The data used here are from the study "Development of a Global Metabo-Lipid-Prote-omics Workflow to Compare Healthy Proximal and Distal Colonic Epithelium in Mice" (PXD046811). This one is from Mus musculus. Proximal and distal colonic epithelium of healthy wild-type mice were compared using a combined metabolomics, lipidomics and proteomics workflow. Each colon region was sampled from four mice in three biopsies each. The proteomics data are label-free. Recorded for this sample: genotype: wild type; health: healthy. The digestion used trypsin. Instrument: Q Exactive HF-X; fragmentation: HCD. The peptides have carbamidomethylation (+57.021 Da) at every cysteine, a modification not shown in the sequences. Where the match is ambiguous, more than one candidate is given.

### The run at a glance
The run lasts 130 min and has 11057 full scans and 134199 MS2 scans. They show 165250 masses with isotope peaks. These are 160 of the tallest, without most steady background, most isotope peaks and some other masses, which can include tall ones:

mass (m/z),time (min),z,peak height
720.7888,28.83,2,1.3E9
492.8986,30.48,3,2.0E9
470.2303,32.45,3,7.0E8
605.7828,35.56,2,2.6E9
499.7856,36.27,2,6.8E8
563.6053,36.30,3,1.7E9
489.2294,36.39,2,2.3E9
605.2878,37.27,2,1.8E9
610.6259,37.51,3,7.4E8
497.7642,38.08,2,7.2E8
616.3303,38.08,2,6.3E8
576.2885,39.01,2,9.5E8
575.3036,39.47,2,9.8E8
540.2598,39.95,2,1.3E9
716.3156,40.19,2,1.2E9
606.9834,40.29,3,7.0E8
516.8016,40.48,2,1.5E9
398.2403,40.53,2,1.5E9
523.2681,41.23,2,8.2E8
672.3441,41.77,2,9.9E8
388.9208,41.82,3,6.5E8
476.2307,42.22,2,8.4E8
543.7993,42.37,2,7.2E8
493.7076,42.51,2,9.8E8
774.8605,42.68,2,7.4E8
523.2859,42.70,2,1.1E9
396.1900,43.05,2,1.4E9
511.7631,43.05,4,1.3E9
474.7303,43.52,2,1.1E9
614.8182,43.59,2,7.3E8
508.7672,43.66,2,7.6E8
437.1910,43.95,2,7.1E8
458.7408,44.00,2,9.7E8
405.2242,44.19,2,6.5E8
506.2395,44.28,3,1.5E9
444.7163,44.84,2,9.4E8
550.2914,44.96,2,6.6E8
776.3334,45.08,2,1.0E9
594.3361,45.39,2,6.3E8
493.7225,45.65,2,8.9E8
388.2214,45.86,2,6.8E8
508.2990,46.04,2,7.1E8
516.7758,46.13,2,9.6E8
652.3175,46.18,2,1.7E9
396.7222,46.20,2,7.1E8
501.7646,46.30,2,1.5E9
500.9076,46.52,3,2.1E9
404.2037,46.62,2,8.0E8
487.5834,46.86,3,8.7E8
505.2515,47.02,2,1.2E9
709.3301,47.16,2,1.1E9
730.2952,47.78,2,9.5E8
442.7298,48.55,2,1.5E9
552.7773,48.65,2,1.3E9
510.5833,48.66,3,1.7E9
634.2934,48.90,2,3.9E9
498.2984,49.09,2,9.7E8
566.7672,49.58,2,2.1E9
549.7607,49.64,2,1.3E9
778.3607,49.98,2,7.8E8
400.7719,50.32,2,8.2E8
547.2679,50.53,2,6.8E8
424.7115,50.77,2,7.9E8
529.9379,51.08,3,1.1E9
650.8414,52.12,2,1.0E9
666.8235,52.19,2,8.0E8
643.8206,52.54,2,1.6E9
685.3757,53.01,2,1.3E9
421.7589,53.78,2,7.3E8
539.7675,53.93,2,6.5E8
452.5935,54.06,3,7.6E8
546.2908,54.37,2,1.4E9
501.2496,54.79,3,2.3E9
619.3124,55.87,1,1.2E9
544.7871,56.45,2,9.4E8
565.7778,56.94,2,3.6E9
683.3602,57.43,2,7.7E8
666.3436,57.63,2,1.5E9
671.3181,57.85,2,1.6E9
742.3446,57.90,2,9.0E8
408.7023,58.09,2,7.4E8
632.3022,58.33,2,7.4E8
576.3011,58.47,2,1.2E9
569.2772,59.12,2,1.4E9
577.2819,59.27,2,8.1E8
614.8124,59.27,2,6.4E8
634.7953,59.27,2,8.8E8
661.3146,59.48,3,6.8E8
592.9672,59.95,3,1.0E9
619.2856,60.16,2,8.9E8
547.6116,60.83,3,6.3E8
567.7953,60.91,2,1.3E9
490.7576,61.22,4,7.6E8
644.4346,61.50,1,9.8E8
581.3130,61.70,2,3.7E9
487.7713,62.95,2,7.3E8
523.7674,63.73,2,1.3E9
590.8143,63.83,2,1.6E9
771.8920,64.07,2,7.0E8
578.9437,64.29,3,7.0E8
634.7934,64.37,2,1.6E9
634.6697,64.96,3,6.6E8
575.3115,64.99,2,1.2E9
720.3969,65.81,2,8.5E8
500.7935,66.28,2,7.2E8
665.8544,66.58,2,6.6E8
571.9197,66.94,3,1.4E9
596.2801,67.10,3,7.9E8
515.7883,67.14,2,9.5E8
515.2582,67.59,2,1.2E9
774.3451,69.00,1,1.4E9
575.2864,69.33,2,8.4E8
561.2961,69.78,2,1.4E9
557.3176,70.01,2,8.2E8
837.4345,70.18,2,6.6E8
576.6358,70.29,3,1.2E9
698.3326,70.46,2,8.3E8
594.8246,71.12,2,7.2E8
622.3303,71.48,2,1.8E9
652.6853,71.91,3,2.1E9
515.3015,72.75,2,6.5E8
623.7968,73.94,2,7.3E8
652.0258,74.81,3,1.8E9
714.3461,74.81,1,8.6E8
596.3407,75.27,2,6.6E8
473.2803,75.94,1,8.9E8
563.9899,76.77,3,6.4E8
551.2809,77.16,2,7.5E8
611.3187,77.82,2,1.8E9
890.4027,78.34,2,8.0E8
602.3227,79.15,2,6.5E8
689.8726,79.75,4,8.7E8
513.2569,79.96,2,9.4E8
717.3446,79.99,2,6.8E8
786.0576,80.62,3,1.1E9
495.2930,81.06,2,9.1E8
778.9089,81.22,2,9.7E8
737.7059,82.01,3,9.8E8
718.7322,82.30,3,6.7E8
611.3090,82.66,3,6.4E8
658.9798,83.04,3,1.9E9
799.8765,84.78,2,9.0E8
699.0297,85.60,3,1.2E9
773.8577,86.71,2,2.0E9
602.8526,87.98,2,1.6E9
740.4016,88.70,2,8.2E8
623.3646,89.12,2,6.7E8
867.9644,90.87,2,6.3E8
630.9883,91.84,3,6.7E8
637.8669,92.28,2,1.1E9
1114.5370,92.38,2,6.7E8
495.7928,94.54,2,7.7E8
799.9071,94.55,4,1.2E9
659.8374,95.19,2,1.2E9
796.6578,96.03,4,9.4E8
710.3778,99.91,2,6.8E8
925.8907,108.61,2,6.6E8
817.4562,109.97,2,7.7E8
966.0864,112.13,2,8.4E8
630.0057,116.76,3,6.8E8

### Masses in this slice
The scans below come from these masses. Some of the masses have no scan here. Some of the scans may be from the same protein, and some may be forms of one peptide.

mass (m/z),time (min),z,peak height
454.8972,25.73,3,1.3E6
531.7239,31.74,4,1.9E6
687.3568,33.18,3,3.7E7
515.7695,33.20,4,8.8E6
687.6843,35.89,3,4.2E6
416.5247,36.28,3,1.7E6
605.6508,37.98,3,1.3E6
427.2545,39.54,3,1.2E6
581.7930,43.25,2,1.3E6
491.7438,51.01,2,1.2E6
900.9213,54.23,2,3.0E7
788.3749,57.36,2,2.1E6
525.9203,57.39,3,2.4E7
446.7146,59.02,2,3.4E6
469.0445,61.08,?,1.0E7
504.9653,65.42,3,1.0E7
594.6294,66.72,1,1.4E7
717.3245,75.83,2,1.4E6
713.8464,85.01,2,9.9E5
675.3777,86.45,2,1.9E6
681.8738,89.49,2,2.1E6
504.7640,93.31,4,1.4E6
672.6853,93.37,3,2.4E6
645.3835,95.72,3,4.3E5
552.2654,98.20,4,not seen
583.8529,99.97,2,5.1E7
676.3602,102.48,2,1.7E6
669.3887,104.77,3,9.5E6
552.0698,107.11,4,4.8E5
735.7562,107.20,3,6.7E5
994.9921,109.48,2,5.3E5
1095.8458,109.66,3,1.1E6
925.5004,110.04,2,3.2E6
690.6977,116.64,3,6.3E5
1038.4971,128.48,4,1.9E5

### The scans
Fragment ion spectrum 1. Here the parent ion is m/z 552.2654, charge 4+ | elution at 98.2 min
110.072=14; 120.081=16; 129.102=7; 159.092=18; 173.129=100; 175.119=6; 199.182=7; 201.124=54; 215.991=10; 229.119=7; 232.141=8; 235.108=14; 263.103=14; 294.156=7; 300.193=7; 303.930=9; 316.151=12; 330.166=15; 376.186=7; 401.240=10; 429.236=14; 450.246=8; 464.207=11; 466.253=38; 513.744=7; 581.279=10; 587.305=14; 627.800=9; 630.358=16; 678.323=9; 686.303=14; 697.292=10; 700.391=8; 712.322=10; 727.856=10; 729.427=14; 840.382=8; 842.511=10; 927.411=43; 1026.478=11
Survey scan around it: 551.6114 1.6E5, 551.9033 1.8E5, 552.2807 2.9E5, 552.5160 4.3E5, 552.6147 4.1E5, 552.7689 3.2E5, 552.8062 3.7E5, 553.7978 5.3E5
Proposed peptide: DRYNHWFDGMALLHQFR (90%)
From: Carotenoid-cleaving dioxygenase, mitochondrial (Bco2, Q99NF1)
Labelled peaks:
immonium W: 159.092
immonium F: 120.081
y4: 587.305
immonium H: 110.072
b5: 686.303
b11 2+: 697.292
y3: 450.246
y5: 700.391
y4 2+: 294.156
y1: 175.119
Likely co-fragmented peptide: DFLVNVLER [z=2] - b2 263.103, b3 376.186, y5 630.358, y6 729.427, y7 842.511

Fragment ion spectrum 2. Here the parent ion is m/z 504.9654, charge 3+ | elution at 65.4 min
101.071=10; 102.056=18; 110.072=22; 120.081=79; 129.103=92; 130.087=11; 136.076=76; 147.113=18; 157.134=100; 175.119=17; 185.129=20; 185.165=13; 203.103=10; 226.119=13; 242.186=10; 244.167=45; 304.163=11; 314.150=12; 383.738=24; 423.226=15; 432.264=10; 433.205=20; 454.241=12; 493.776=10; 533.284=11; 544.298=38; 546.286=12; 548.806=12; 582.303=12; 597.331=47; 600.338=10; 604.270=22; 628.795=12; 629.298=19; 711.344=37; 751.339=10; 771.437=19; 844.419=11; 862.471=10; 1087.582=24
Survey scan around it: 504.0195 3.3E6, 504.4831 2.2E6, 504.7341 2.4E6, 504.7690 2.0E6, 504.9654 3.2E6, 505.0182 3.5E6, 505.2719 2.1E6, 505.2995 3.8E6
Proposed peptide: AIIKPQYVDQIPK (99%)
From: ATP-binding cassette sub-family E member 1 (Abce1, P61222)
Labelled peaks:
a2: 157.134
y1-H2O: 129.103
immonium Y: 136.076
y2: 244.167
y9 2+: 544.298
y9: 1087.582
b2: 185.129
y1: 147.113
y7-NH3 2+: 423.226
y1-NH3: 130.087
y7: 862.471
immonium Q: 101.071
y5: 600.338

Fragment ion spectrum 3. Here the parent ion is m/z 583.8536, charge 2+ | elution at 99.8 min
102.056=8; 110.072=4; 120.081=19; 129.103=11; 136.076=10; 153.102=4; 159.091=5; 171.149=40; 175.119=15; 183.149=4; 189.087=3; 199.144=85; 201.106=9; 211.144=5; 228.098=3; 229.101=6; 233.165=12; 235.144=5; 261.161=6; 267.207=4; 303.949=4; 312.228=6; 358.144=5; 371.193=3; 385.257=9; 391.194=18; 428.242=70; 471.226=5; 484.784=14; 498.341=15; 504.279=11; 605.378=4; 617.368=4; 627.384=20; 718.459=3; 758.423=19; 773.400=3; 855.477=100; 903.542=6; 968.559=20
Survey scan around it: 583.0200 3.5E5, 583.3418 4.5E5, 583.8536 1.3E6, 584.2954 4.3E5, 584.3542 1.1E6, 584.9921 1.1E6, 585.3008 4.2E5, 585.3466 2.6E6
Proposed peptide: VVLPMELPIR (99%)
From: Cytochrome c oxidase subunit 2 (Mtco2, P00405)
Labelled peaks:
y7: 855.477
b2: 199.144
y7 2+: 428.242
a2: 171.149
y8: 968.559
y5: 627.384
y6: 758.423
y1: 175.119
y4: 498.341
y8 2+: 484.784
y3: 385.257
internal PM-CO: 201.106
immonium E: 102.056
internal PM: 229.101
b3: 312.228
internal LPME: 471.226
internal PME: 358.144
internal LP: 211.144
internal LP-CO: 183.149

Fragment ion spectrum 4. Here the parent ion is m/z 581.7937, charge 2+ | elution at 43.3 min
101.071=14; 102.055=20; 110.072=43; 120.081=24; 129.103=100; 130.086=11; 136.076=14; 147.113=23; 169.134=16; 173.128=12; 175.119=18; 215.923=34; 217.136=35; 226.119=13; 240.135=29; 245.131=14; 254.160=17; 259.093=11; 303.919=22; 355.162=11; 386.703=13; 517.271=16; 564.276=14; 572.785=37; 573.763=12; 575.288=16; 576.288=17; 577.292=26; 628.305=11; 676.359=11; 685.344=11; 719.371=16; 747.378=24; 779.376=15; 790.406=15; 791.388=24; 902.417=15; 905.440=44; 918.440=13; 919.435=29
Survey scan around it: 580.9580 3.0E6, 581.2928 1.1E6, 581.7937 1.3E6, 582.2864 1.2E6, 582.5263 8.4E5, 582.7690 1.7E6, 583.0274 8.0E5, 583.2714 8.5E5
Proposed peptide: EKDAAEMLGAK (99%)
From: Kinesin-like protein KIF3B (Kif3b, Q61771)
Labelled peaks:
y1-H2O: 129.103
y9: 905.440
precursor-H2O 2+: 572.785
b2-H2O: 240.135
y1: 147.113
a1: 102.055
y10 2+: 517.271
y7: 719.371
y8: 790.406
y8-H2O 2+: 386.703
b3-H2O: 355.162
y1-NH3: 130.086

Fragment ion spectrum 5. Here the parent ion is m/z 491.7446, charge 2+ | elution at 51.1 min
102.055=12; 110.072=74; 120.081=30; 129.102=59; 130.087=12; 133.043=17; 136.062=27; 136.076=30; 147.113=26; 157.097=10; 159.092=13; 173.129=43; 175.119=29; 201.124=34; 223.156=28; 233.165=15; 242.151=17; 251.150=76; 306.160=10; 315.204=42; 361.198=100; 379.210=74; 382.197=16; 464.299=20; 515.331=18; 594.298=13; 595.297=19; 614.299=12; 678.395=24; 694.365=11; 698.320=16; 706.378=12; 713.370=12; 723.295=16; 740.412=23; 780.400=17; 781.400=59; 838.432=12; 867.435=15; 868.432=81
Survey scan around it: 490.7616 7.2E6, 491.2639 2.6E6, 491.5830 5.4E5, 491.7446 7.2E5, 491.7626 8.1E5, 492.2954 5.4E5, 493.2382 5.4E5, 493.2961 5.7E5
Proposed peptide: GSCYNIIR (90%)
From: Carotenoid-cleaving dioxygenase, mitochondrial (Bco2, Q99NF1)
Labelled peaks:
immonium Y: 136.076
y1: 175.119
y5: 678.395
y4: 515.331
immonium C(cam): 133.043
y6: 838.432

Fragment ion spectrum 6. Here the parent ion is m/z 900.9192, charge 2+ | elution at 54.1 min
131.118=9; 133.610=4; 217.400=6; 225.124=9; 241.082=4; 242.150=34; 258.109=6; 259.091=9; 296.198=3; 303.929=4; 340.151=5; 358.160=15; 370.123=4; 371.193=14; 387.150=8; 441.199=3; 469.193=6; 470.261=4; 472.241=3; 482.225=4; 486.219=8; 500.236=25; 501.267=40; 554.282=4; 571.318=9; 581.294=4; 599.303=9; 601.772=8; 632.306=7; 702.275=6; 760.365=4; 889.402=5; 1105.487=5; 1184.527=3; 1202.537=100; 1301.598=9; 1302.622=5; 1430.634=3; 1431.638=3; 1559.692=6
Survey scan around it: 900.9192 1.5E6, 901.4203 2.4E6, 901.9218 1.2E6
Proposed peptide: LQEEVPSEEQMPQEK (99%)
From: Golgi membrane protein 1 (Golm1, Q91XA2)
Labelled peaks:
y10: 1202.537
y4: 501.267
b2: 242.150
b4: 500.236
internal EEV: 358.160
b3: 371.193
y11: 1301.598
b5: 599.303
b2-NH3: 225.124
internal EE: 259.091
internal QEE: 387.150
internal QEEV: 486.219
y10 2+: 601.772
y5: 632.306
internal PSEEQM: 702.275
internal QE: 258.109
y13: 1559.692
internal EEV-H2O: 340.151
y9: 1105.487
y7: 889.402
b5-H2O: 581.294
internal EE-H2O: 241.082
b4-H2O: 482.225
y6: 760.365
y10-H2O: 1184.527
a4: 472.241

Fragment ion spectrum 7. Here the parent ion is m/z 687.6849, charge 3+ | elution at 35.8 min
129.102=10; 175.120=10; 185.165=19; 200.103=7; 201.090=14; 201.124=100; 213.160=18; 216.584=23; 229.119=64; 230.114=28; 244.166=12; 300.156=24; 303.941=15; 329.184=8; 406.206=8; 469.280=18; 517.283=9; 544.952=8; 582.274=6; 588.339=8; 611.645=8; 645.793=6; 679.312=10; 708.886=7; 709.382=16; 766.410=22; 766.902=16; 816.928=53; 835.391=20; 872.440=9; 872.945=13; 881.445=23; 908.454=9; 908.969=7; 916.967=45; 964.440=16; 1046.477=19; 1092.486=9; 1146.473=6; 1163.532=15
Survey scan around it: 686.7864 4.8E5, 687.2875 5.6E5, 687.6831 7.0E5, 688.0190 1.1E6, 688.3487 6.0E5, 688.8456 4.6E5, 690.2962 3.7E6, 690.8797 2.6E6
Proposed peptide: DLAETNN[+0.9840]QHQQALKPQPK (30%) / DLAETNNQHQ[+0.9840]QALKPQPK (20%) / DLAETN[+0.9840]NQHQQALKPQPK (20%) / DLAETNNQHQQ[+0.9840]ALKPQPK (15%)
Positional isomers that this scan does not fully resolve.
From: Golgi membrane protein 1 (Golm1, Q91XA2)
Labelled peaks for the first candidate:
a2: 201.124
b2: 229.119
y14 2+: 816.928
y16 2+: 916.967
b3: 300.156
y15 2+: 881.445
y13 2+: 766.410
y4: 469.280
y12 2+: 709.382
y15-H2O 2+ M+1: 872.945
y2: 244.166
y1-H2O: 129.102
y15-H2O 2+: 872.440
y16-NH3 2+: 908.454
y16 3+: 611.645
internal QA: 200.103

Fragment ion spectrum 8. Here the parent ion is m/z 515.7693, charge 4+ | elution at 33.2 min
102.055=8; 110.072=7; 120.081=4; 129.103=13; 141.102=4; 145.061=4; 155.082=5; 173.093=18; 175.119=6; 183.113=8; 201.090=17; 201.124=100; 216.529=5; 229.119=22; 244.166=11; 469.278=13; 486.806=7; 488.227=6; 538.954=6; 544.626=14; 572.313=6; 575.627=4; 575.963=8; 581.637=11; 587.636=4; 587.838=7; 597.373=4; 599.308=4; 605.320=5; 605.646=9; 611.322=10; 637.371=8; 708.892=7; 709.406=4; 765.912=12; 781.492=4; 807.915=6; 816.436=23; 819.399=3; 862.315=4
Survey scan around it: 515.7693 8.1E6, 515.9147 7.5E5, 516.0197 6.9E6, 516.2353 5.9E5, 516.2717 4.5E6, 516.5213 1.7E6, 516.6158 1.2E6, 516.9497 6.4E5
Proposed peptide: DLAETNNQHQQALKPQPK (99%)
From: Golgi membrane protein 1 (Golm1, Q91XA2)
Labelled peaks:
a2: 201.124
y14 2+: 816.436
b2: 229.119
y14 3+: 544.626
y1-H2O: 129.103
y4: 469.278
y13 2+: 765.912
y2: 244.166
y16 3+: 611.322
immonium E: 102.055
y10 2+: 587.838
y12 2+: 708.892
immonium H: 110.072
y14-NH3 2+: 807.915
y15 3+: 587.636
y5: 597.373
y7: 781.492

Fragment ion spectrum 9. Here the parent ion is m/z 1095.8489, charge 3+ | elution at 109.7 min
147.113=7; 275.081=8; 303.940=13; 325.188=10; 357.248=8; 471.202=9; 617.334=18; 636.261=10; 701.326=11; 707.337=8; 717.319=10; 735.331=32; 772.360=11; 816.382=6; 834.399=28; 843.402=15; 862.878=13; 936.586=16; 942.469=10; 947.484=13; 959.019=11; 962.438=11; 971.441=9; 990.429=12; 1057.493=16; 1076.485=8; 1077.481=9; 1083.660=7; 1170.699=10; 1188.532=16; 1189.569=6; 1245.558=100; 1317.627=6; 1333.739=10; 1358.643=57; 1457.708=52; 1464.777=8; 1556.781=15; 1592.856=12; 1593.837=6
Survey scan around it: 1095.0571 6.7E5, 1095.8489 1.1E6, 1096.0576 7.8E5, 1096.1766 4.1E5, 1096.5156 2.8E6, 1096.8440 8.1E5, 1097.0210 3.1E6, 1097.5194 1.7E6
Proposed peptide: HGFETGDFVSFSEVQGMIQLNGCQPMEIK (90%)
From: Ubiquitin-like modifier-activating enzyme 1 (Uba1, Q02053)
Labelled peaks:
y5: 617.334
b16 2+: 862.878
b9: 990.429
y13-H2O 2+: 772.360
y8: 962.438
b4: 471.202
b10: 1077.481
y9: 1076.485
y12-NH3 2+: 707.337
y1: 147.113
y11: 1317.627
y10: 1189.569
Likely co-fragmented peptide: AGYTDQVVIGMDVAASEFYR [z=2] - b6 636.261, y5 701.326, b7 735.331, b8 834.399, y7 843.402, y8 942.469, b9 947.484, y9 1057.493, y10 1188.532, y11 1245.558, y12 1358.643, y13 1457.708, y14 1556.781

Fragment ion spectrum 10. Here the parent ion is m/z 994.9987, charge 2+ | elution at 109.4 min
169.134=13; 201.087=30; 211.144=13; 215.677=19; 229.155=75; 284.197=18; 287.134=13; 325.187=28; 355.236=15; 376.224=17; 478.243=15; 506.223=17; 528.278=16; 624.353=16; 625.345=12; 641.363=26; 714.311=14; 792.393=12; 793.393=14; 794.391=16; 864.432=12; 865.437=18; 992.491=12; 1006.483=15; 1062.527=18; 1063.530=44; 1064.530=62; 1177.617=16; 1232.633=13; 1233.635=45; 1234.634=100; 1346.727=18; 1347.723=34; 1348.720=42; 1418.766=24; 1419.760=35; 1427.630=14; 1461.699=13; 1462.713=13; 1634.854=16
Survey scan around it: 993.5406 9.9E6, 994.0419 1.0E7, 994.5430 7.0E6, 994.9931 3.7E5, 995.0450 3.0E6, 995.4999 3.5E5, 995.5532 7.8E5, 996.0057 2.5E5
Proposed peptide: AEVPVQMPYGFHGTFVPI (60%)
From: Carotenoid-cleaving dioxygenase, mitochondrial (Bco2, Q99NF1), if the peptide is right
Labelled peaks:
y11: 1234.634
y2: 229.155
b2: 201.087
internal PVQ: 325.187
y2-H2O: 211.144
Likely co-fragmented peptide: IGIASQALGIAQASLDCAVK [z=2] - b3 284.197, b4 355.236, b7 641.363, y7 792.393, y10 1062.527, y12 1232.633

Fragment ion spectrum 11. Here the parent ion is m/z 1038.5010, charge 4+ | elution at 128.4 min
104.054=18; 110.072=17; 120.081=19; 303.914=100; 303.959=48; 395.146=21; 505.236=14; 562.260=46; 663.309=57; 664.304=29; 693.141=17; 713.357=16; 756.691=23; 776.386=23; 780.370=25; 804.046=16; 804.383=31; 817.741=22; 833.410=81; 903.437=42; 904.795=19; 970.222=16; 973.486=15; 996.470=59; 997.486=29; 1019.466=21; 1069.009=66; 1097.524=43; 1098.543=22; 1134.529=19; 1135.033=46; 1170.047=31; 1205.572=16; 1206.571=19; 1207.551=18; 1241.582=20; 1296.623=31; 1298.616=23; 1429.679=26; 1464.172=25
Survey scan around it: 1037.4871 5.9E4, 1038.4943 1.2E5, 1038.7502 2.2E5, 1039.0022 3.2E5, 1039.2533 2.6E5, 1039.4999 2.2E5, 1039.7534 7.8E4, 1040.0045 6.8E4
Proposed peptide: CPHPLTFDVNNTLHLDYVMAAANLFAQTYGLTGSQDR (90%)
From: Ubiquitin-like modifier-activating enzyme 1 (Uba1, Q02053)
Labelled peaks:
y8: 833.410
b18 2+: 1069.009
y9: 996.470
y6: 663.309
b19 2+ M+1: 1135.033
y5: 562.260
y10: 1097.524
b24 3+: 903.437
b20 2+: 1170.047
y12: 1296.623
b21 3+ M+1: 804.383
b20 3+: 780.370
b19 3+: 756.691
y35 3+: 1298.616
y7: 776.386
b3: 395.146
b17 2+: 1019.466
immonium F: 120.081
b19 2+: 1134.529
y11-H2O: 1207.551
immonium M: 104.054
immonium H: 110.072
b21 3+: 804.046
b21 2+: 1205.572
y4: 505.236

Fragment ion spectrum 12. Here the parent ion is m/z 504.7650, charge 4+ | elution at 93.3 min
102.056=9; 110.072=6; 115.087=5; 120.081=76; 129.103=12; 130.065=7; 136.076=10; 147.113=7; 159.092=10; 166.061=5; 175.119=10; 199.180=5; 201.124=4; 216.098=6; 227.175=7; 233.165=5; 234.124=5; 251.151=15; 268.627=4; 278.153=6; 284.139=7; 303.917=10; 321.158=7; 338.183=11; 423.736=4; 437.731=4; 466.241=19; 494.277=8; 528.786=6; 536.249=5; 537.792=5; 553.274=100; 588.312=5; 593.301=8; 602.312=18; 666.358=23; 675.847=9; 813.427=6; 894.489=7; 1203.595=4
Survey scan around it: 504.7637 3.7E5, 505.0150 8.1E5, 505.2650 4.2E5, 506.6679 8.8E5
Proposed peptide: IHKPDPWLSEFLSQYR (99%)
From: Peroxisomal bifunctional enzyme (Ehhadh, Q9DBM2)
Labelled peaks:
y4: 553.274
immonium F: 120.081
y5: 666.358
y3: 466.241
b10 2+: 602.312
b2: 251.151
y2: 338.183
y1: 175.119
immonium Y: 136.076
immonium W: 159.092
b11 2+: 675.847
immonium E: 102.056
b8 2+: 494.277
b10-H2O 2+: 593.301
internal PW: 284.139
y2-NH3: 321.158
internal SQ: 216.098
immonium H: 110.072
y6: 813.427
b9-H2O 2+: 528.786
b9 2+: 537.792
y4-NH3: 536.249
b7 2+: 437.731
y4-NH3 2+: 268.627
internal LS: 201.124

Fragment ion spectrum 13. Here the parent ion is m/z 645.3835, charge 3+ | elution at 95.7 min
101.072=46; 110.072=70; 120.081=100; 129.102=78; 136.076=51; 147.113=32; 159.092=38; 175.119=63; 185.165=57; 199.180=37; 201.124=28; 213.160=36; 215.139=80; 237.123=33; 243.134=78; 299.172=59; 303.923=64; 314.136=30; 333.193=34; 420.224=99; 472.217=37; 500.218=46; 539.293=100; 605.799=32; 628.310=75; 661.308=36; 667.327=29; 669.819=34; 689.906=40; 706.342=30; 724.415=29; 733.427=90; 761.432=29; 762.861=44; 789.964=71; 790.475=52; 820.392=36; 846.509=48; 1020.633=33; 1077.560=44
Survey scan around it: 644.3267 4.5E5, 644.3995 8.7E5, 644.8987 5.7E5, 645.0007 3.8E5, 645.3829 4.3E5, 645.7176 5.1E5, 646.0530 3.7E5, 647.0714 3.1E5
Proposed peptide: ELILSGTLSPIKDLHLGK (90%)
From: Protein prenyltransferase alpha subunit repeat containing 1 (Ptar1, A0A494B9V8)
Labelled peaks:
y14 2+: 733.427
a2: 215.139
y1-H2O: 129.102
b2: 243.134
y15 2+: 789.964
immonium H: 110.072
y16 2+: 846.509
y13 2+: 689.906
y1: 147.113
y14-H2O 2+: 724.415

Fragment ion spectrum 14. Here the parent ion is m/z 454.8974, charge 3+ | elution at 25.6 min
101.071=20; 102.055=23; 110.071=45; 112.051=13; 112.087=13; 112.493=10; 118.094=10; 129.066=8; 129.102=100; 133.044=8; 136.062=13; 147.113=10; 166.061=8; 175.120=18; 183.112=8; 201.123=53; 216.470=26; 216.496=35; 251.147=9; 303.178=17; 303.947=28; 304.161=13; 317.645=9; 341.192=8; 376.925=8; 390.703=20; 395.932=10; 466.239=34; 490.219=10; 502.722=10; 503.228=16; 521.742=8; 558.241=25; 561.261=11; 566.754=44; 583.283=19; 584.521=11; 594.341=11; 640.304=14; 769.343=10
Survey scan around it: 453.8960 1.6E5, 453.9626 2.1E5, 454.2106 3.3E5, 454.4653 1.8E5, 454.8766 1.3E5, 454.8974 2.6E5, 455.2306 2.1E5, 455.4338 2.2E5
Proposed peptide: RPDVDGEKYQR (99%)
From: Small ribosomal subunit protein bS1m (Mrps28, Q9CY16)
Labelled peaks:
y3: 466.239
immonium E: 102.055
y6 2+: 390.703
immonium Q: 101.071
b5: 583.283
y1: 175.120
y2: 303.178
b6: 640.304
immonium R-NH3: 112.087
y4: 594.341
b7: 769.343
b9-H2O 2+: 521.742
a3: 341.192

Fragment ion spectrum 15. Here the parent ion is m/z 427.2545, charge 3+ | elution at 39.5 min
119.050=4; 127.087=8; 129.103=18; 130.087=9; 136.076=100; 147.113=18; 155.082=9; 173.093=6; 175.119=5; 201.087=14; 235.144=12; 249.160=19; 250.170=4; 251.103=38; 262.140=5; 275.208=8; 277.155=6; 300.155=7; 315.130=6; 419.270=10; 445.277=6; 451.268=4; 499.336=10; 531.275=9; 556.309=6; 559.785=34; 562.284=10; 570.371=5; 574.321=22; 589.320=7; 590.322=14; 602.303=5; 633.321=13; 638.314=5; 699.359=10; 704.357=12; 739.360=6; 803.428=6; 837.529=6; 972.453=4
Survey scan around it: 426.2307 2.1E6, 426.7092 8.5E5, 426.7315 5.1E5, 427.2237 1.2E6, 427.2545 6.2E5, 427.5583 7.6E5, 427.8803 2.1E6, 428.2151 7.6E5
Proposed peptide: LNQSPGLAPVKR (90%)
From: Activity-dependent neuroprotector homeobox protein (Adnp, Q9Z103)
Labelled peaks:
y8 2+: 419.270
y4: 499.336
y8: 837.529
y1: 175.119
y5: 570.371
y4 2+: 250.170
Likely co-fragmented peptide: YLAEVAAGDDKK [z=3] - y1 147.113, y2 275.208, b2 277.155, y5 562.284, y6 633.321, y7 704.357, y8 803.428

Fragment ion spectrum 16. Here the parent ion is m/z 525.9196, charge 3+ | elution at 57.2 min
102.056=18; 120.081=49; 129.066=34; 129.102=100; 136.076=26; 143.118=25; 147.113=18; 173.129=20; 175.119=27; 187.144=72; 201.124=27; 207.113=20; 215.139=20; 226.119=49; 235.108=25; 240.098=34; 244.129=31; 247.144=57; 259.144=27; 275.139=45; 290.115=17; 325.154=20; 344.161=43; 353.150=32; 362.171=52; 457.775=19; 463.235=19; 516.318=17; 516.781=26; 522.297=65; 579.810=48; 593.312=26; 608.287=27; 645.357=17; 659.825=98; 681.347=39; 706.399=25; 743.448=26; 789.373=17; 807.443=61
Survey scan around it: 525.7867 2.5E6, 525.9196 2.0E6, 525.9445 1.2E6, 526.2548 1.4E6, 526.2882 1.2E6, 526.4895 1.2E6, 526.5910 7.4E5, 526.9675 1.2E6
Proposed peptide: EQCDERIEEVIR (99%)
From: Golgi membrane protein 1 (Golm1, Q91XA2)
Labelled peaks:
y10 2+: 659.825
y8 2+: 522.297
y9 2+: 579.810
b2-H2O: 240.098
y1: 175.119
y7 2+: 457.775
a1: 102.056
y5: 645.357
y4: 516.318

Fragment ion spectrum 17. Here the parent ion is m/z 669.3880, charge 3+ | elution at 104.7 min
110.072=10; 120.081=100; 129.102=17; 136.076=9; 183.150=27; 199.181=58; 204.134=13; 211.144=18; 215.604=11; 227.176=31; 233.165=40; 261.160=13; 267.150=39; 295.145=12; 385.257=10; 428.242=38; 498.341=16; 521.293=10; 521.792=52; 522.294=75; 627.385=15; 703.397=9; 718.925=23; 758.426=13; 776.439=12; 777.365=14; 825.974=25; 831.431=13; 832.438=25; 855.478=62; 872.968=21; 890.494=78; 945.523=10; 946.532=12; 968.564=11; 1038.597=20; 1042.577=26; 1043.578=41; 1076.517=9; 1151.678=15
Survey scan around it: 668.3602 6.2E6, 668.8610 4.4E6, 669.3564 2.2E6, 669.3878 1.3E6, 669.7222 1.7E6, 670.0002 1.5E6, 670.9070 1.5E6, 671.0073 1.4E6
Relative to scan 3, this peptide measures about 839.45 Da heavier. The peaks in common include scan 3's y3, y4, y5, y6, y7, y7 2+ and y8. Shifted by that mass: scan 3's b2 to 1038.597 (b9 here), b3 to 1151.678 (b10 here).
Proposed peptide: LLEVDNRVVLPMELPIR (99%)
From: Cytochrome c oxidase subunit 2 (Mtco2, P00405)
Labelled peaks:
y15 2+: 890.494
y7: 855.478
a2: 199.181
y7 2+: 428.242
b2: 227.176
internal LP-CO: 183.150
y14 2+: 825.974
y12 2+: 718.925
b9: 1038.597
internal LP: 211.144
y4: 498.341
b10: 1151.678
y5: 627.385
y6: 758.426
y13 2+: 776.439
y8: 968.564
y3: 385.257

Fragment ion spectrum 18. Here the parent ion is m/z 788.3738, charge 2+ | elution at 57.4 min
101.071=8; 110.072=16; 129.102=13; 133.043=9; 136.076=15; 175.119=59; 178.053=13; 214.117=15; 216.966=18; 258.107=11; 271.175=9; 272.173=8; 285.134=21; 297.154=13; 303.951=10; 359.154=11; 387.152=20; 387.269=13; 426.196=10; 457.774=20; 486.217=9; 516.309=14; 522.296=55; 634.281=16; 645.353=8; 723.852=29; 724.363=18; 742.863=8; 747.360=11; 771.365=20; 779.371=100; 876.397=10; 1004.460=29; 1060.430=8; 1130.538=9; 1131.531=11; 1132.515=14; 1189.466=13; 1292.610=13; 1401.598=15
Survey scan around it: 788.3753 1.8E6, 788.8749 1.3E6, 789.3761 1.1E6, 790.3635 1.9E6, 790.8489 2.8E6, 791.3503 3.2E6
The same neutral mass as scan 16, at another charge and at about the same time. The peaks in common include scan 16's y1, y4, y5, y7 2+ and y8 2+.
Proposed peptide: EQCDERIEEVIR (99%)
From: Golgi membrane protein 1 (Golm1, Q91XA2)
Labelled peaks:
precursor-H2O 2+: 779.371
y1: 175.119
y8 2+: 522.296
y11 2+: 723.852
y7 2+: 457.774
y4: 516.309
y3: 387.269
b9: 1189.466
b2: 258.107
immonium C(cam): 133.043
y2-NH3: 271.175
b8: 1060.430
y5: 645.353
immonium Q: 101.071

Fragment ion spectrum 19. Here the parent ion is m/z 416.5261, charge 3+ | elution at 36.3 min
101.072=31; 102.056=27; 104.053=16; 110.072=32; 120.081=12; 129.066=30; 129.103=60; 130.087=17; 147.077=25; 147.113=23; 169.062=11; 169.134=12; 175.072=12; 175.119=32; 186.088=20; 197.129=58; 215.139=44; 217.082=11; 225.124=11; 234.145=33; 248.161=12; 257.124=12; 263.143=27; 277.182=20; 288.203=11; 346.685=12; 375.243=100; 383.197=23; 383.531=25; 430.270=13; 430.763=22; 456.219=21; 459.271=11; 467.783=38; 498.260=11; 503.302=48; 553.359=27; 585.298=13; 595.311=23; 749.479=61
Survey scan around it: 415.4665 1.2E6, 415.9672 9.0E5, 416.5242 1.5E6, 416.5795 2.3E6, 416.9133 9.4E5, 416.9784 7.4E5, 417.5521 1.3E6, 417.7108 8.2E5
Proposed peptide: SSEMEVHVDSK (90%)
From: Phosphatase and actin regulator 4 (Phactr4, Q501J7)
Labelled peaks:
y1-H2O: 129.103
y2: 234.145
immonium H: 110.072
immonium E: 102.056
a2: 147.077
y1: 147.113
y1-NH3: 130.087
immonium M: 104.053
y5: 585.298
b2: 175.072

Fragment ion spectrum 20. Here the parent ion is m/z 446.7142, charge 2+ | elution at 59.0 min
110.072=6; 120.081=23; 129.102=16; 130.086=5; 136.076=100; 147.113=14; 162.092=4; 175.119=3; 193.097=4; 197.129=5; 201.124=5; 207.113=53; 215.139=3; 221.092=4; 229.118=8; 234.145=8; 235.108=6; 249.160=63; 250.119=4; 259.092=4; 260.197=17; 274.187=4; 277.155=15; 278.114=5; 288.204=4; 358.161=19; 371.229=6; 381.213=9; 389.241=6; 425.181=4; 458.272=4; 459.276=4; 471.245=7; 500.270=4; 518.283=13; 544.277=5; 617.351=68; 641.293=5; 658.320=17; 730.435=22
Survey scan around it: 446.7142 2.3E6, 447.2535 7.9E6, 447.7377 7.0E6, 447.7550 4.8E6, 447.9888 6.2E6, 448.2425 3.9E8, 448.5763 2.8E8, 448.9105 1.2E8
Proposed peptide: SFNYFSK (99%)
From: Cytochrome P450 2C55 (Cyp2c55, Q9D816)
Labelled peaks:
immonium Y: 136.076
a2: 207.113
immonium F: 120.081
y5: 658.320
y1-H2O: 129.102
y1: 147.113
y3: 381.213
y2: 234.145
b2: 235.108
y1-NH3: 130.086
y4: 544.277
internal NY: 278.114
y5-NH3: 641.293
internal FNY: 425.181
internal NY-CO: 250.119

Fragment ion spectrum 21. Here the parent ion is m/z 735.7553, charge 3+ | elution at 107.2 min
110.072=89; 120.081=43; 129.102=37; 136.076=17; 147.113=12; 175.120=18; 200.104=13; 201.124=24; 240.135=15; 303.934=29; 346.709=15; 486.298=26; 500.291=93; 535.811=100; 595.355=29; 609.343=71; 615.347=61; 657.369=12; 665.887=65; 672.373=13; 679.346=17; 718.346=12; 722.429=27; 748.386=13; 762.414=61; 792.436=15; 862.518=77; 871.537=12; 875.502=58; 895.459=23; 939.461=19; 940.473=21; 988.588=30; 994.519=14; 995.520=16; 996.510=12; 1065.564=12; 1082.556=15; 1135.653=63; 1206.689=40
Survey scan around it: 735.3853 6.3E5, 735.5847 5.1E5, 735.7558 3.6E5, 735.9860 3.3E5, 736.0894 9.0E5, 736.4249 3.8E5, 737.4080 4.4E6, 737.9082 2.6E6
Proposed peptide: RVPELPVAHAFLLFPTIER (99%)
From: Lipid droplet-associated hydrolase (Ldah, A0AAR0Q0P9)
Labelled peaks:
b10 2+: 535.811
b9 2+: 500.291
immonium H: 110.072
b8: 862.518
b11 2+: 609.343
b12 2+: 665.887
y9: 1135.653
y5: 615.347
y6: 762.414
y7: 875.502
immonium F: 120.081
y10: 1206.689
y8: 988.588
b5: 595.355
b13 2+: 722.429
y1: 175.120
b6 2+: 346.709
y11 2+: 672.373
b12-NH3 2+: 657.369

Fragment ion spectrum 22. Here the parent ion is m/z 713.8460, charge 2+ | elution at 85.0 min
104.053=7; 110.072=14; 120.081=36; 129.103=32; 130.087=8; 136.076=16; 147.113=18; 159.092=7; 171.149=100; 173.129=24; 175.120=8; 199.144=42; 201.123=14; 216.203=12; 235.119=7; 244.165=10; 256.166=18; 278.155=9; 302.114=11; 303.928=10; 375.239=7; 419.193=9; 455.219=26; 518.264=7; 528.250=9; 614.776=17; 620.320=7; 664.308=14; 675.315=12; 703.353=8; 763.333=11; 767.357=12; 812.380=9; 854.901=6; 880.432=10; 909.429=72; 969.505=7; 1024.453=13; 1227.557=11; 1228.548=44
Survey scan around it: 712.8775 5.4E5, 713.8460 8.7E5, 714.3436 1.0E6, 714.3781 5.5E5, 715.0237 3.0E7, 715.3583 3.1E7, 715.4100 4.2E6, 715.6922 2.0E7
Proposed peptide: VVGFDPHFSYMK (99%)
From: Glycerol-3-phosphate phosphatase (Pgp, Q8CHP8)
Labelled peaks:
a2: 171.149
y7: 909.429
y10: 1228.548
b2: 199.144
immonium F: 120.081
y1-H2O: 129.103
y7 2+: 455.219
b3: 256.166
y1: 147.113
y10 2+: 614.776
immonium Y: 136.076
y11 2+: 664.308
immonium H: 110.072
y8: 1024.453
y5: 675.315
y2: 278.155
y4: 528.250
y6: 812.380
internal VGFD: 419.193
y1-NH3: 130.087
b5: 518.264
immonium M: 104.053
internal PH: 235.119

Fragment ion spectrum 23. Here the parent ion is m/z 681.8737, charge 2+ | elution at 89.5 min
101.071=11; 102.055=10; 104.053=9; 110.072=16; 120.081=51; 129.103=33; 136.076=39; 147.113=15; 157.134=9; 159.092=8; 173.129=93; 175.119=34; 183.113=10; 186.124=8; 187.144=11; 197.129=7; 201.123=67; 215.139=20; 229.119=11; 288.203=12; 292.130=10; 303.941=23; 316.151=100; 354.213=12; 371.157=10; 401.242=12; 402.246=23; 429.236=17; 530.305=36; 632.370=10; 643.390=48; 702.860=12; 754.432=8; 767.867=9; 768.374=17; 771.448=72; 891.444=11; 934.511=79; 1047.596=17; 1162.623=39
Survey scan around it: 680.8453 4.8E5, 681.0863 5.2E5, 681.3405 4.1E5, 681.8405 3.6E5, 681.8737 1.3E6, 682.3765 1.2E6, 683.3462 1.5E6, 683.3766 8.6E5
Proposed peptide: SLDLYQLQNLR (99%)
From: Carotenoid-cleaving dioxygenase, mitochondrial (Bco2, Q99NF1)
Labelled peaks:
b3: 316.151
a2: 173.129
y7: 934.511
y6: 771.448
b2: 201.123
y5: 643.390
immonium Y: 136.076
y9: 1162.623
y4: 530.305
y1: 175.119
y3: 402.246
b4: 429.236
y8: 1047.596
y2: 288.203
a4: 401.242
internal LD: 229.119
immonium Q: 101.071
b2-H2O: 183.113
internal YQ: 292.130

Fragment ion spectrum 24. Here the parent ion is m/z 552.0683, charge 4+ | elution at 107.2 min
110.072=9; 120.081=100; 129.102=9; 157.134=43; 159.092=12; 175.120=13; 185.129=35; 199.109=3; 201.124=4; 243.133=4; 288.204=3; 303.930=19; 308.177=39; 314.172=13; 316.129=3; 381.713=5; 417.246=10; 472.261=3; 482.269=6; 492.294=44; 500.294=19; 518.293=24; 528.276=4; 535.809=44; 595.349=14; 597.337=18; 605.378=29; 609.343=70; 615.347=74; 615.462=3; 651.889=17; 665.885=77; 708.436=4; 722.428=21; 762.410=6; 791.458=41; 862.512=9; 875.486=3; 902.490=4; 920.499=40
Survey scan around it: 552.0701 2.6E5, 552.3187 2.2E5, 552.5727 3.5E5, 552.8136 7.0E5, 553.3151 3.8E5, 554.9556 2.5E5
The same neutral mass as scan 21, at another charge and at about the same time. The peaks in common include scan 21's b10 2+, b11 2+, b12 2+, b13 2+, y1, y5, y6 and y7.
Proposed peptide: RVPELPVAHAFLLFPTIER (99%)
From: Lipid droplet-associated hydrolase (Ldah, A0AAR0Q0P9)
Labelled peaks:
immonium F: 120.081
b12 2+: 665.885
y5: 615.347
b11 2+: 609.343
b10 2+: 535.809
y5 2+: 308.177
y4: 518.293
b13 2+: 722.428
b9 2+: 500.294
y5-H2O: 597.337
b5: 595.349
y1: 175.120
y3: 417.246
immonium H: 110.072
b8: 862.512
y6: 762.410
b4: 482.269
y6 2+: 381.713
internal EL: 243.133
y7: 875.486
internal PT: 199.109
y12 3+: 472.261

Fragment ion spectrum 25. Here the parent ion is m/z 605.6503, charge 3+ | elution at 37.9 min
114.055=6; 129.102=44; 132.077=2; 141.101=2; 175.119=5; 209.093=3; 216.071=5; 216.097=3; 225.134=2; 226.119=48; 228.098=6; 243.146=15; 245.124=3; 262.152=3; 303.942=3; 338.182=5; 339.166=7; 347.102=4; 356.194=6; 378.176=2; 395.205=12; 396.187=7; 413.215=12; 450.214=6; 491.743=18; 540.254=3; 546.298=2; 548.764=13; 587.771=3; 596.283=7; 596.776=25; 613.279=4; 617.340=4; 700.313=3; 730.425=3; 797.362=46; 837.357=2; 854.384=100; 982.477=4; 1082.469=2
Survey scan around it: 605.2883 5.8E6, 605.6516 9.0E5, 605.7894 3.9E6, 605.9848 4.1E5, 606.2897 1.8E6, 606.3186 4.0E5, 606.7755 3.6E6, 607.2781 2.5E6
Proposed peptide: SQQLKDEGAQLAENKR (90%)
From: Tetratricopeptide repeat protein 33 (Ttc33, Q9D6K7)
Labelled peaks:
y1: 175.119
y5: 617.340
y6: 730.425
b2: 216.097
y4: 546.298

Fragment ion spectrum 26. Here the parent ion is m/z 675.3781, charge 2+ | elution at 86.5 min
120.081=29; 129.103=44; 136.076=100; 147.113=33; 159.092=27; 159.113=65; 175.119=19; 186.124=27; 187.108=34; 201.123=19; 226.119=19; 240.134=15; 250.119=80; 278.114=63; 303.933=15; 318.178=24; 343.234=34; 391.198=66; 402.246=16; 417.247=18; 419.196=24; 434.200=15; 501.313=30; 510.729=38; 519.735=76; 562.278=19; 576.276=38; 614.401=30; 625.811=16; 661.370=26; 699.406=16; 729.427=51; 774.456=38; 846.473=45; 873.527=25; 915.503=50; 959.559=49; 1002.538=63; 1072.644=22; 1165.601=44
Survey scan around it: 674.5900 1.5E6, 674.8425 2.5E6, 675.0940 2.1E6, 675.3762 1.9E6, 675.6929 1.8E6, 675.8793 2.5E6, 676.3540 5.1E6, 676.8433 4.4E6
Proposed peptide: NYIIFVEQPVK (99%)
From: Carotenoid-cleaving dioxygenase, mitochondrial (Bco2, Q99NF1)
Labelled peaks:
immonium Y: 136.076
a2: 250.119
b3: 391.198
b2: 278.114
y8: 959.559
y7: 846.473
y1-H2O: 129.103
y3: 343.234
y1: 147.113
immonium F: 120.081
y9: 1072.644
y6: 699.406
Likely co-fragmented peptide: SVYSWDIVVQR [z=2] - y1 175.119, b2 187.108, y3 402.246, y4 501.313, y5 614.401, y6 729.427, y7 915.503, y8 1002.538, y9 1165.601

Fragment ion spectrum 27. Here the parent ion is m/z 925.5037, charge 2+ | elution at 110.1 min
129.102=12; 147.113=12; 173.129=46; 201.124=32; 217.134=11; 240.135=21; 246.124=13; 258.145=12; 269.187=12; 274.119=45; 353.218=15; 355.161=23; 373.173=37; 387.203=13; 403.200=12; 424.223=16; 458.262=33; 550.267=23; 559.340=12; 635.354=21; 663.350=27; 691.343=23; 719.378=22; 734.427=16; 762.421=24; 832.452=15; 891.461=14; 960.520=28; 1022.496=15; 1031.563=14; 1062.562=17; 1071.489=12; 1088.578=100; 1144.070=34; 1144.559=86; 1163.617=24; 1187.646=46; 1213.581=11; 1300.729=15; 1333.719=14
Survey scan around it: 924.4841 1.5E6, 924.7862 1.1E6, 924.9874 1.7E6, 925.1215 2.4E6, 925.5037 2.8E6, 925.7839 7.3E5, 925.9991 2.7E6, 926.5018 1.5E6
Proposed peptide: [-17.0265]-QKYFLVGAGAIGCELLK (99%)
From: Ubiquitin-like modifier-activating enzyme 1 (Uba1, Q02053) (or a close relative)
Labelled peaks:
y11: 1088.578
y12: 1187.646
y9: 960.520
b5: 663.350
b6: 762.421
b4: 550.267
y6: 719.378
a5: 635.354
b2: 240.135
a6: 734.427
internal YFL: 424.223
y13: 1300.729
y10: 1031.563
y1-H2O: 129.102
b3: 403.200
y1: 147.113

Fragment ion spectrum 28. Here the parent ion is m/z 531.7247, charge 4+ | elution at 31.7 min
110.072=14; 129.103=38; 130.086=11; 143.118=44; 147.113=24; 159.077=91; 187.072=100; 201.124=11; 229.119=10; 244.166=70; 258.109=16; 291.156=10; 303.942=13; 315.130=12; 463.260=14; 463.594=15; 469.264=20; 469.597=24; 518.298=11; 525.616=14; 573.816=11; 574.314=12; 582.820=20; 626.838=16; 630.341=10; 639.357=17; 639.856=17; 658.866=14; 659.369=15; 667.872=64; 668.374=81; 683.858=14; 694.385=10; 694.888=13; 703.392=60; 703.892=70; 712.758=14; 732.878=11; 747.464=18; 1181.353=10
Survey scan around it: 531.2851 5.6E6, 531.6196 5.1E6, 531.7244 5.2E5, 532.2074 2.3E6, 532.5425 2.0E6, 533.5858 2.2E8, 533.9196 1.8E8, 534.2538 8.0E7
Proposed peptide: DDDRTAGIHGDCDDDKYR (60%) / CM[+15.9949]VCGGDGSRCSKQSGSFK (15%)
More than one peptide fits the precursor and some of the fragments.
From: Zinc finger protein-like 1 (Zfpl1, Q9DB43), if the peptide is right
Labelled peaks for the first candidate:
immonium H: 110.072
y4 2+: 291.156

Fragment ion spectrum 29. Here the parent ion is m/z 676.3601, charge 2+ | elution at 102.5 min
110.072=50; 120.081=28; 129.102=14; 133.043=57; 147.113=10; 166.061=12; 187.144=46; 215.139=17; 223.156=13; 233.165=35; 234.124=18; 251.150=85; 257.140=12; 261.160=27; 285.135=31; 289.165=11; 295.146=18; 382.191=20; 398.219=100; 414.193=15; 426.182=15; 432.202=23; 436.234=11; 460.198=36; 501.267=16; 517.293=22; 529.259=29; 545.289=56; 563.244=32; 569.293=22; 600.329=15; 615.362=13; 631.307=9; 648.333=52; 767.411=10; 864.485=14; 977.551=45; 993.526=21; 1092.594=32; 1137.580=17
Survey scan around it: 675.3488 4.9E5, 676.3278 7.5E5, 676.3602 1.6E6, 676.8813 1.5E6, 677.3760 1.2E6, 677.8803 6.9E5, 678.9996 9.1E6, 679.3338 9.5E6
Proposed peptide: TLCPLCFSILK (90%)
From: Activity-dependent neuroprotector homeobox protein (Adnp, Q9Z103)
Labelled peaks:
immonium C(cam): 133.043
a2: 187.144
y8: 977.551
immonium F: 120.081
y9 2+: 569.293
y9: 1137.580
b2: 215.139
y1-H2O: 129.102
y1: 147.113
y6: 767.411

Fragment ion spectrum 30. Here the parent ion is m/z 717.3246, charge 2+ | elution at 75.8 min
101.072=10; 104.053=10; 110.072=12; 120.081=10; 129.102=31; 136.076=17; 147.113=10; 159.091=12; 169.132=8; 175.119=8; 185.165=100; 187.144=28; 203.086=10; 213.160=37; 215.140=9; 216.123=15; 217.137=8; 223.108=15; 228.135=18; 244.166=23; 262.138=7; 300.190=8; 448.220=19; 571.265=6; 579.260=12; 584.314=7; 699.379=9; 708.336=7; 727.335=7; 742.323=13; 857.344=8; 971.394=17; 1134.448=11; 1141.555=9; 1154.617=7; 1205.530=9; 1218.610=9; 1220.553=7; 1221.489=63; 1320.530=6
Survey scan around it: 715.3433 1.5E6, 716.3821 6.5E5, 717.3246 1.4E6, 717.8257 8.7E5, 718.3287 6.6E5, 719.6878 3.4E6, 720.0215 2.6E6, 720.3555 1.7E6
Proposed peptide: IVSYNDYMWDK (99%)
From: Cilia- and flagella-associated protein 418 (Cfap418, Q3UJP5)
Labelled peaks:
a2: 185.165
y9: 1221.489
b2: 213.160
y1-H2O: 129.102
y3: 448.220
immonium Y: 136.076
y7: 971.394
y5: 742.323
y4: 579.260
immonium W: 159.091
y8: 1134.448
immonium M: 104.053
y1: 147.113
b3: 300.190
y6: 857.344
y2: 262.138

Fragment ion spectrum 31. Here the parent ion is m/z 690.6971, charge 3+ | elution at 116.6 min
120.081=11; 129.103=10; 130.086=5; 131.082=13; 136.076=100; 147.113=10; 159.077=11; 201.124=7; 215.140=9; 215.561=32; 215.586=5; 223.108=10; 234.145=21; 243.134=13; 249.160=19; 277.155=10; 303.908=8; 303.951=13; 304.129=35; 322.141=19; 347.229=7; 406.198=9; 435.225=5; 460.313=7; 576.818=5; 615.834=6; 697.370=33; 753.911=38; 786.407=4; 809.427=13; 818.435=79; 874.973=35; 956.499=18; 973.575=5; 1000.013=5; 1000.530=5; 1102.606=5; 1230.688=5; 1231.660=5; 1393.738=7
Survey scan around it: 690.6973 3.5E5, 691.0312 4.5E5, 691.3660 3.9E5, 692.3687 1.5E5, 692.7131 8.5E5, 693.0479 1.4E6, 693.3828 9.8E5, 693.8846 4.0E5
Proposed peptide: ASYLEIYQEEIRDLLSK (99%)
From: Kinesin-like protein KIF3B (Kif3b, Q61771) (or a close relative)
Labelled peaks:
immonium Y: 136.076
y13 2+: 818.435
y12 2+: 753.911
y14 2+: 874.973
b3-H2O: 304.129
y11 2+: 697.370
y2: 234.145
b3: 322.141
internal YL-CO: 249.160
y15 2+: 956.499
a2: 131.082
internal LE: 243.134
y13-H2O 2+: 809.427
b2: 159.077
y1-H2O: 129.103
y1: 147.113
internal YL: 277.155
internal LE-CO: 215.140
internal YLE: 406.198
y4: 460.313
y3: 347.229
y11: 1393.738
internal LS: 201.124
y10 2+: 615.834
y10: 1230.688
y9: 1102.606
b4: 435.225
y16 2+: 1000.013
y8: 973.575
y1-NH3: 130.086

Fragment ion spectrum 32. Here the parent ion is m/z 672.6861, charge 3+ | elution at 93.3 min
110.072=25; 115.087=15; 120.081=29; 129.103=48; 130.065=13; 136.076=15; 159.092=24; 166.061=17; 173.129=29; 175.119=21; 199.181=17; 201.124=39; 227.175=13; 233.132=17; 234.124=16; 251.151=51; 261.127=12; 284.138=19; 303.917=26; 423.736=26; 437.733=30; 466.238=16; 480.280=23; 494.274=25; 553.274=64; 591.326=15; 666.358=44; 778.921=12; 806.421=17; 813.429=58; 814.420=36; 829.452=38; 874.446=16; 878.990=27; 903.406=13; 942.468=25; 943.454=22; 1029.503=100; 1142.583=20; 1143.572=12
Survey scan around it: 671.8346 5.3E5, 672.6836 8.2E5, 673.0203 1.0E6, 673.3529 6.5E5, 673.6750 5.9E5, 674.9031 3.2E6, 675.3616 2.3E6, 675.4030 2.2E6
The same neutral mass as scan 12, in a different charge state and at about the same time. Shared peaks include that scan's b2, b7 2+, b8 2+, y1, y3, y4, y5 and y6.
Proposed peptide: IHKPDPWLSEFLSQYR (99%)
From: Peroxisomal bifunctional enzyme (Ehhadh, Q9DBM2)
Labelled peaks:
y8: 1029.503
y4: 553.274
y6: 813.429
b2: 251.151
y5: 666.358
internal LS: 201.124
b7 2+: 437.733
immonium F: 120.081
internal LS-CO: 173.129
immonium H: 110.072
y7: 942.468
b8 2+: 494.274
immonium W: 159.092
y1: 175.119
y9: 1142.583
internal PW: 284.138
y3: 466.238
b5: 591.326
immonium Y: 136.076

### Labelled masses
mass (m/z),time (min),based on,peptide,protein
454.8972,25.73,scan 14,RPDVDGEKYQR,Mrps28
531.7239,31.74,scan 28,DDDRTAGIHGDCDDDKYR (uncertain),"Zfpl1, if the peptide is right"
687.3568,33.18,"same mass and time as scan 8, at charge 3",DLAETNNQHQQALKPQPK,Golm1
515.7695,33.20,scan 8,DLAETNNQHQQALKPQPK,Golm1
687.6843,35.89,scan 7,DLAETNN[+0.9840]QHQQALKPQPK (site uncertain),Golm1
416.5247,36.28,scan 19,SSEMEVHVDSK,Phactr4
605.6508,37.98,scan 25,SQQLKDEGAQLAENKR,Ttc33
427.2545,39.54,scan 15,LNQSPGLAPVKR,Adnp
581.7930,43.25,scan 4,EKDAAEMLGAK,Kif3b
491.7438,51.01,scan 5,GSCYNIIR,Bco2
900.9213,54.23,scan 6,LQEEVPSEEQMPQEK,Golm1
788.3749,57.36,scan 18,EQCDERIEEVIR,Golm1
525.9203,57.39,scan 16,EQCDERIEEVIR,Golm1
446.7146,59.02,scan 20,SFNYFSK,Cyp2c55
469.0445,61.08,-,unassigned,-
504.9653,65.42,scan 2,AIIKPQYVDQIPK,Abce1
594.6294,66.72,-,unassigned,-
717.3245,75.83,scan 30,IVSYNDYMWDK,Cfap418
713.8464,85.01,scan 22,VVGFDPHFSYMK,Pgp
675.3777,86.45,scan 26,NYIIFVEQPVK,Bco2
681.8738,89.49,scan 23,SLDLYQLQNLR,Bco2
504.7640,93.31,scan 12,IHKPDPWLSEFLSQYR,Ehhadh
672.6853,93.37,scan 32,IHKPDPWLSEFLSQYR,Ehhadh
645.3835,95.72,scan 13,ELILSGTLSPIKDLHLGK,Ptar1
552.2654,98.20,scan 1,DRYNHWFDGMALLHQFR,Bco2
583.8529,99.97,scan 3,VVLPMELPIR,Mtco2
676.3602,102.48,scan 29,TLCPLCFSILK,Adnp
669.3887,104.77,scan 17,LLEVDNRVVLPMELPIR,Mtco2
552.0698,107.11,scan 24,RVPELPVAHAFLLFPTIER,Ldah
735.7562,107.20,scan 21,RVPELPVAHAFLLFPTIER,Ldah
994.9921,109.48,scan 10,AEVPVQMPYGFHGTFVPI (uncertain),"Bco2, if the peptide is right"
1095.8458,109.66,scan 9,HGFETGDFVSFSEVQGMIQLNGCQPMEIK,Uba1
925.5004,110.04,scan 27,[-17.0265]-QKYFLVGAGAIGCELLK,Uba1 (or a close relative)
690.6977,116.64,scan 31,ASYLEIYQEEIRDLLSK,Kif3b (or a close relative)
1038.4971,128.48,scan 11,CPHPLTFDVNNTLHLDYVMAAANLFAQTYGLTGSQDR,Uba1

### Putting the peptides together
- Scans 1, 5, 23 and 26: 4 peptides of Carotenoid-cleaving dioxygenase, mitochondrial (Bco2, Q99NF1). These scans cover residues 54-70, 199-206, 246-256 and 333-343 of its 532 residues. Scan 10 may belong here too.
- Scans 3 and 17: 2 peptides of Cytochrome c oxidase subunit 2 (Mtco2, P00405). These scans cover residues 135-151 of its 227 residues.
- Scans 4 and 31: 2 peptides of Kinesin-like protein KIF3B (Kif3b, Q61771). These scans cover residues 142-158 and 456-466 of its 747 residues. 1 of the peptides could also come from a close relative.
- Scans 6, 7, 8, 16 and 18: 3 peptides of Golgi membrane protein 1 (Golm1, Q91XA2). These scans cover residues 168-179 and 189-221 of its 393 residues.
- Scans 9, 11 and 27: 3 peptides of Ubiquitin-like modifier-activating enzyme 1 (Uba1, Q02053). These scans cover residues 240-268, 469-485 and 748-784 of its 1058 residues. 1 of the peptides could also come from a close relative.
- Scans 15 and 29: 2 peptides of Activity-dependent neuroprotector homeobox protein (Adnp, Q9Z103). These scans cover residues 621-631 and 705-716 of its 1108 residues.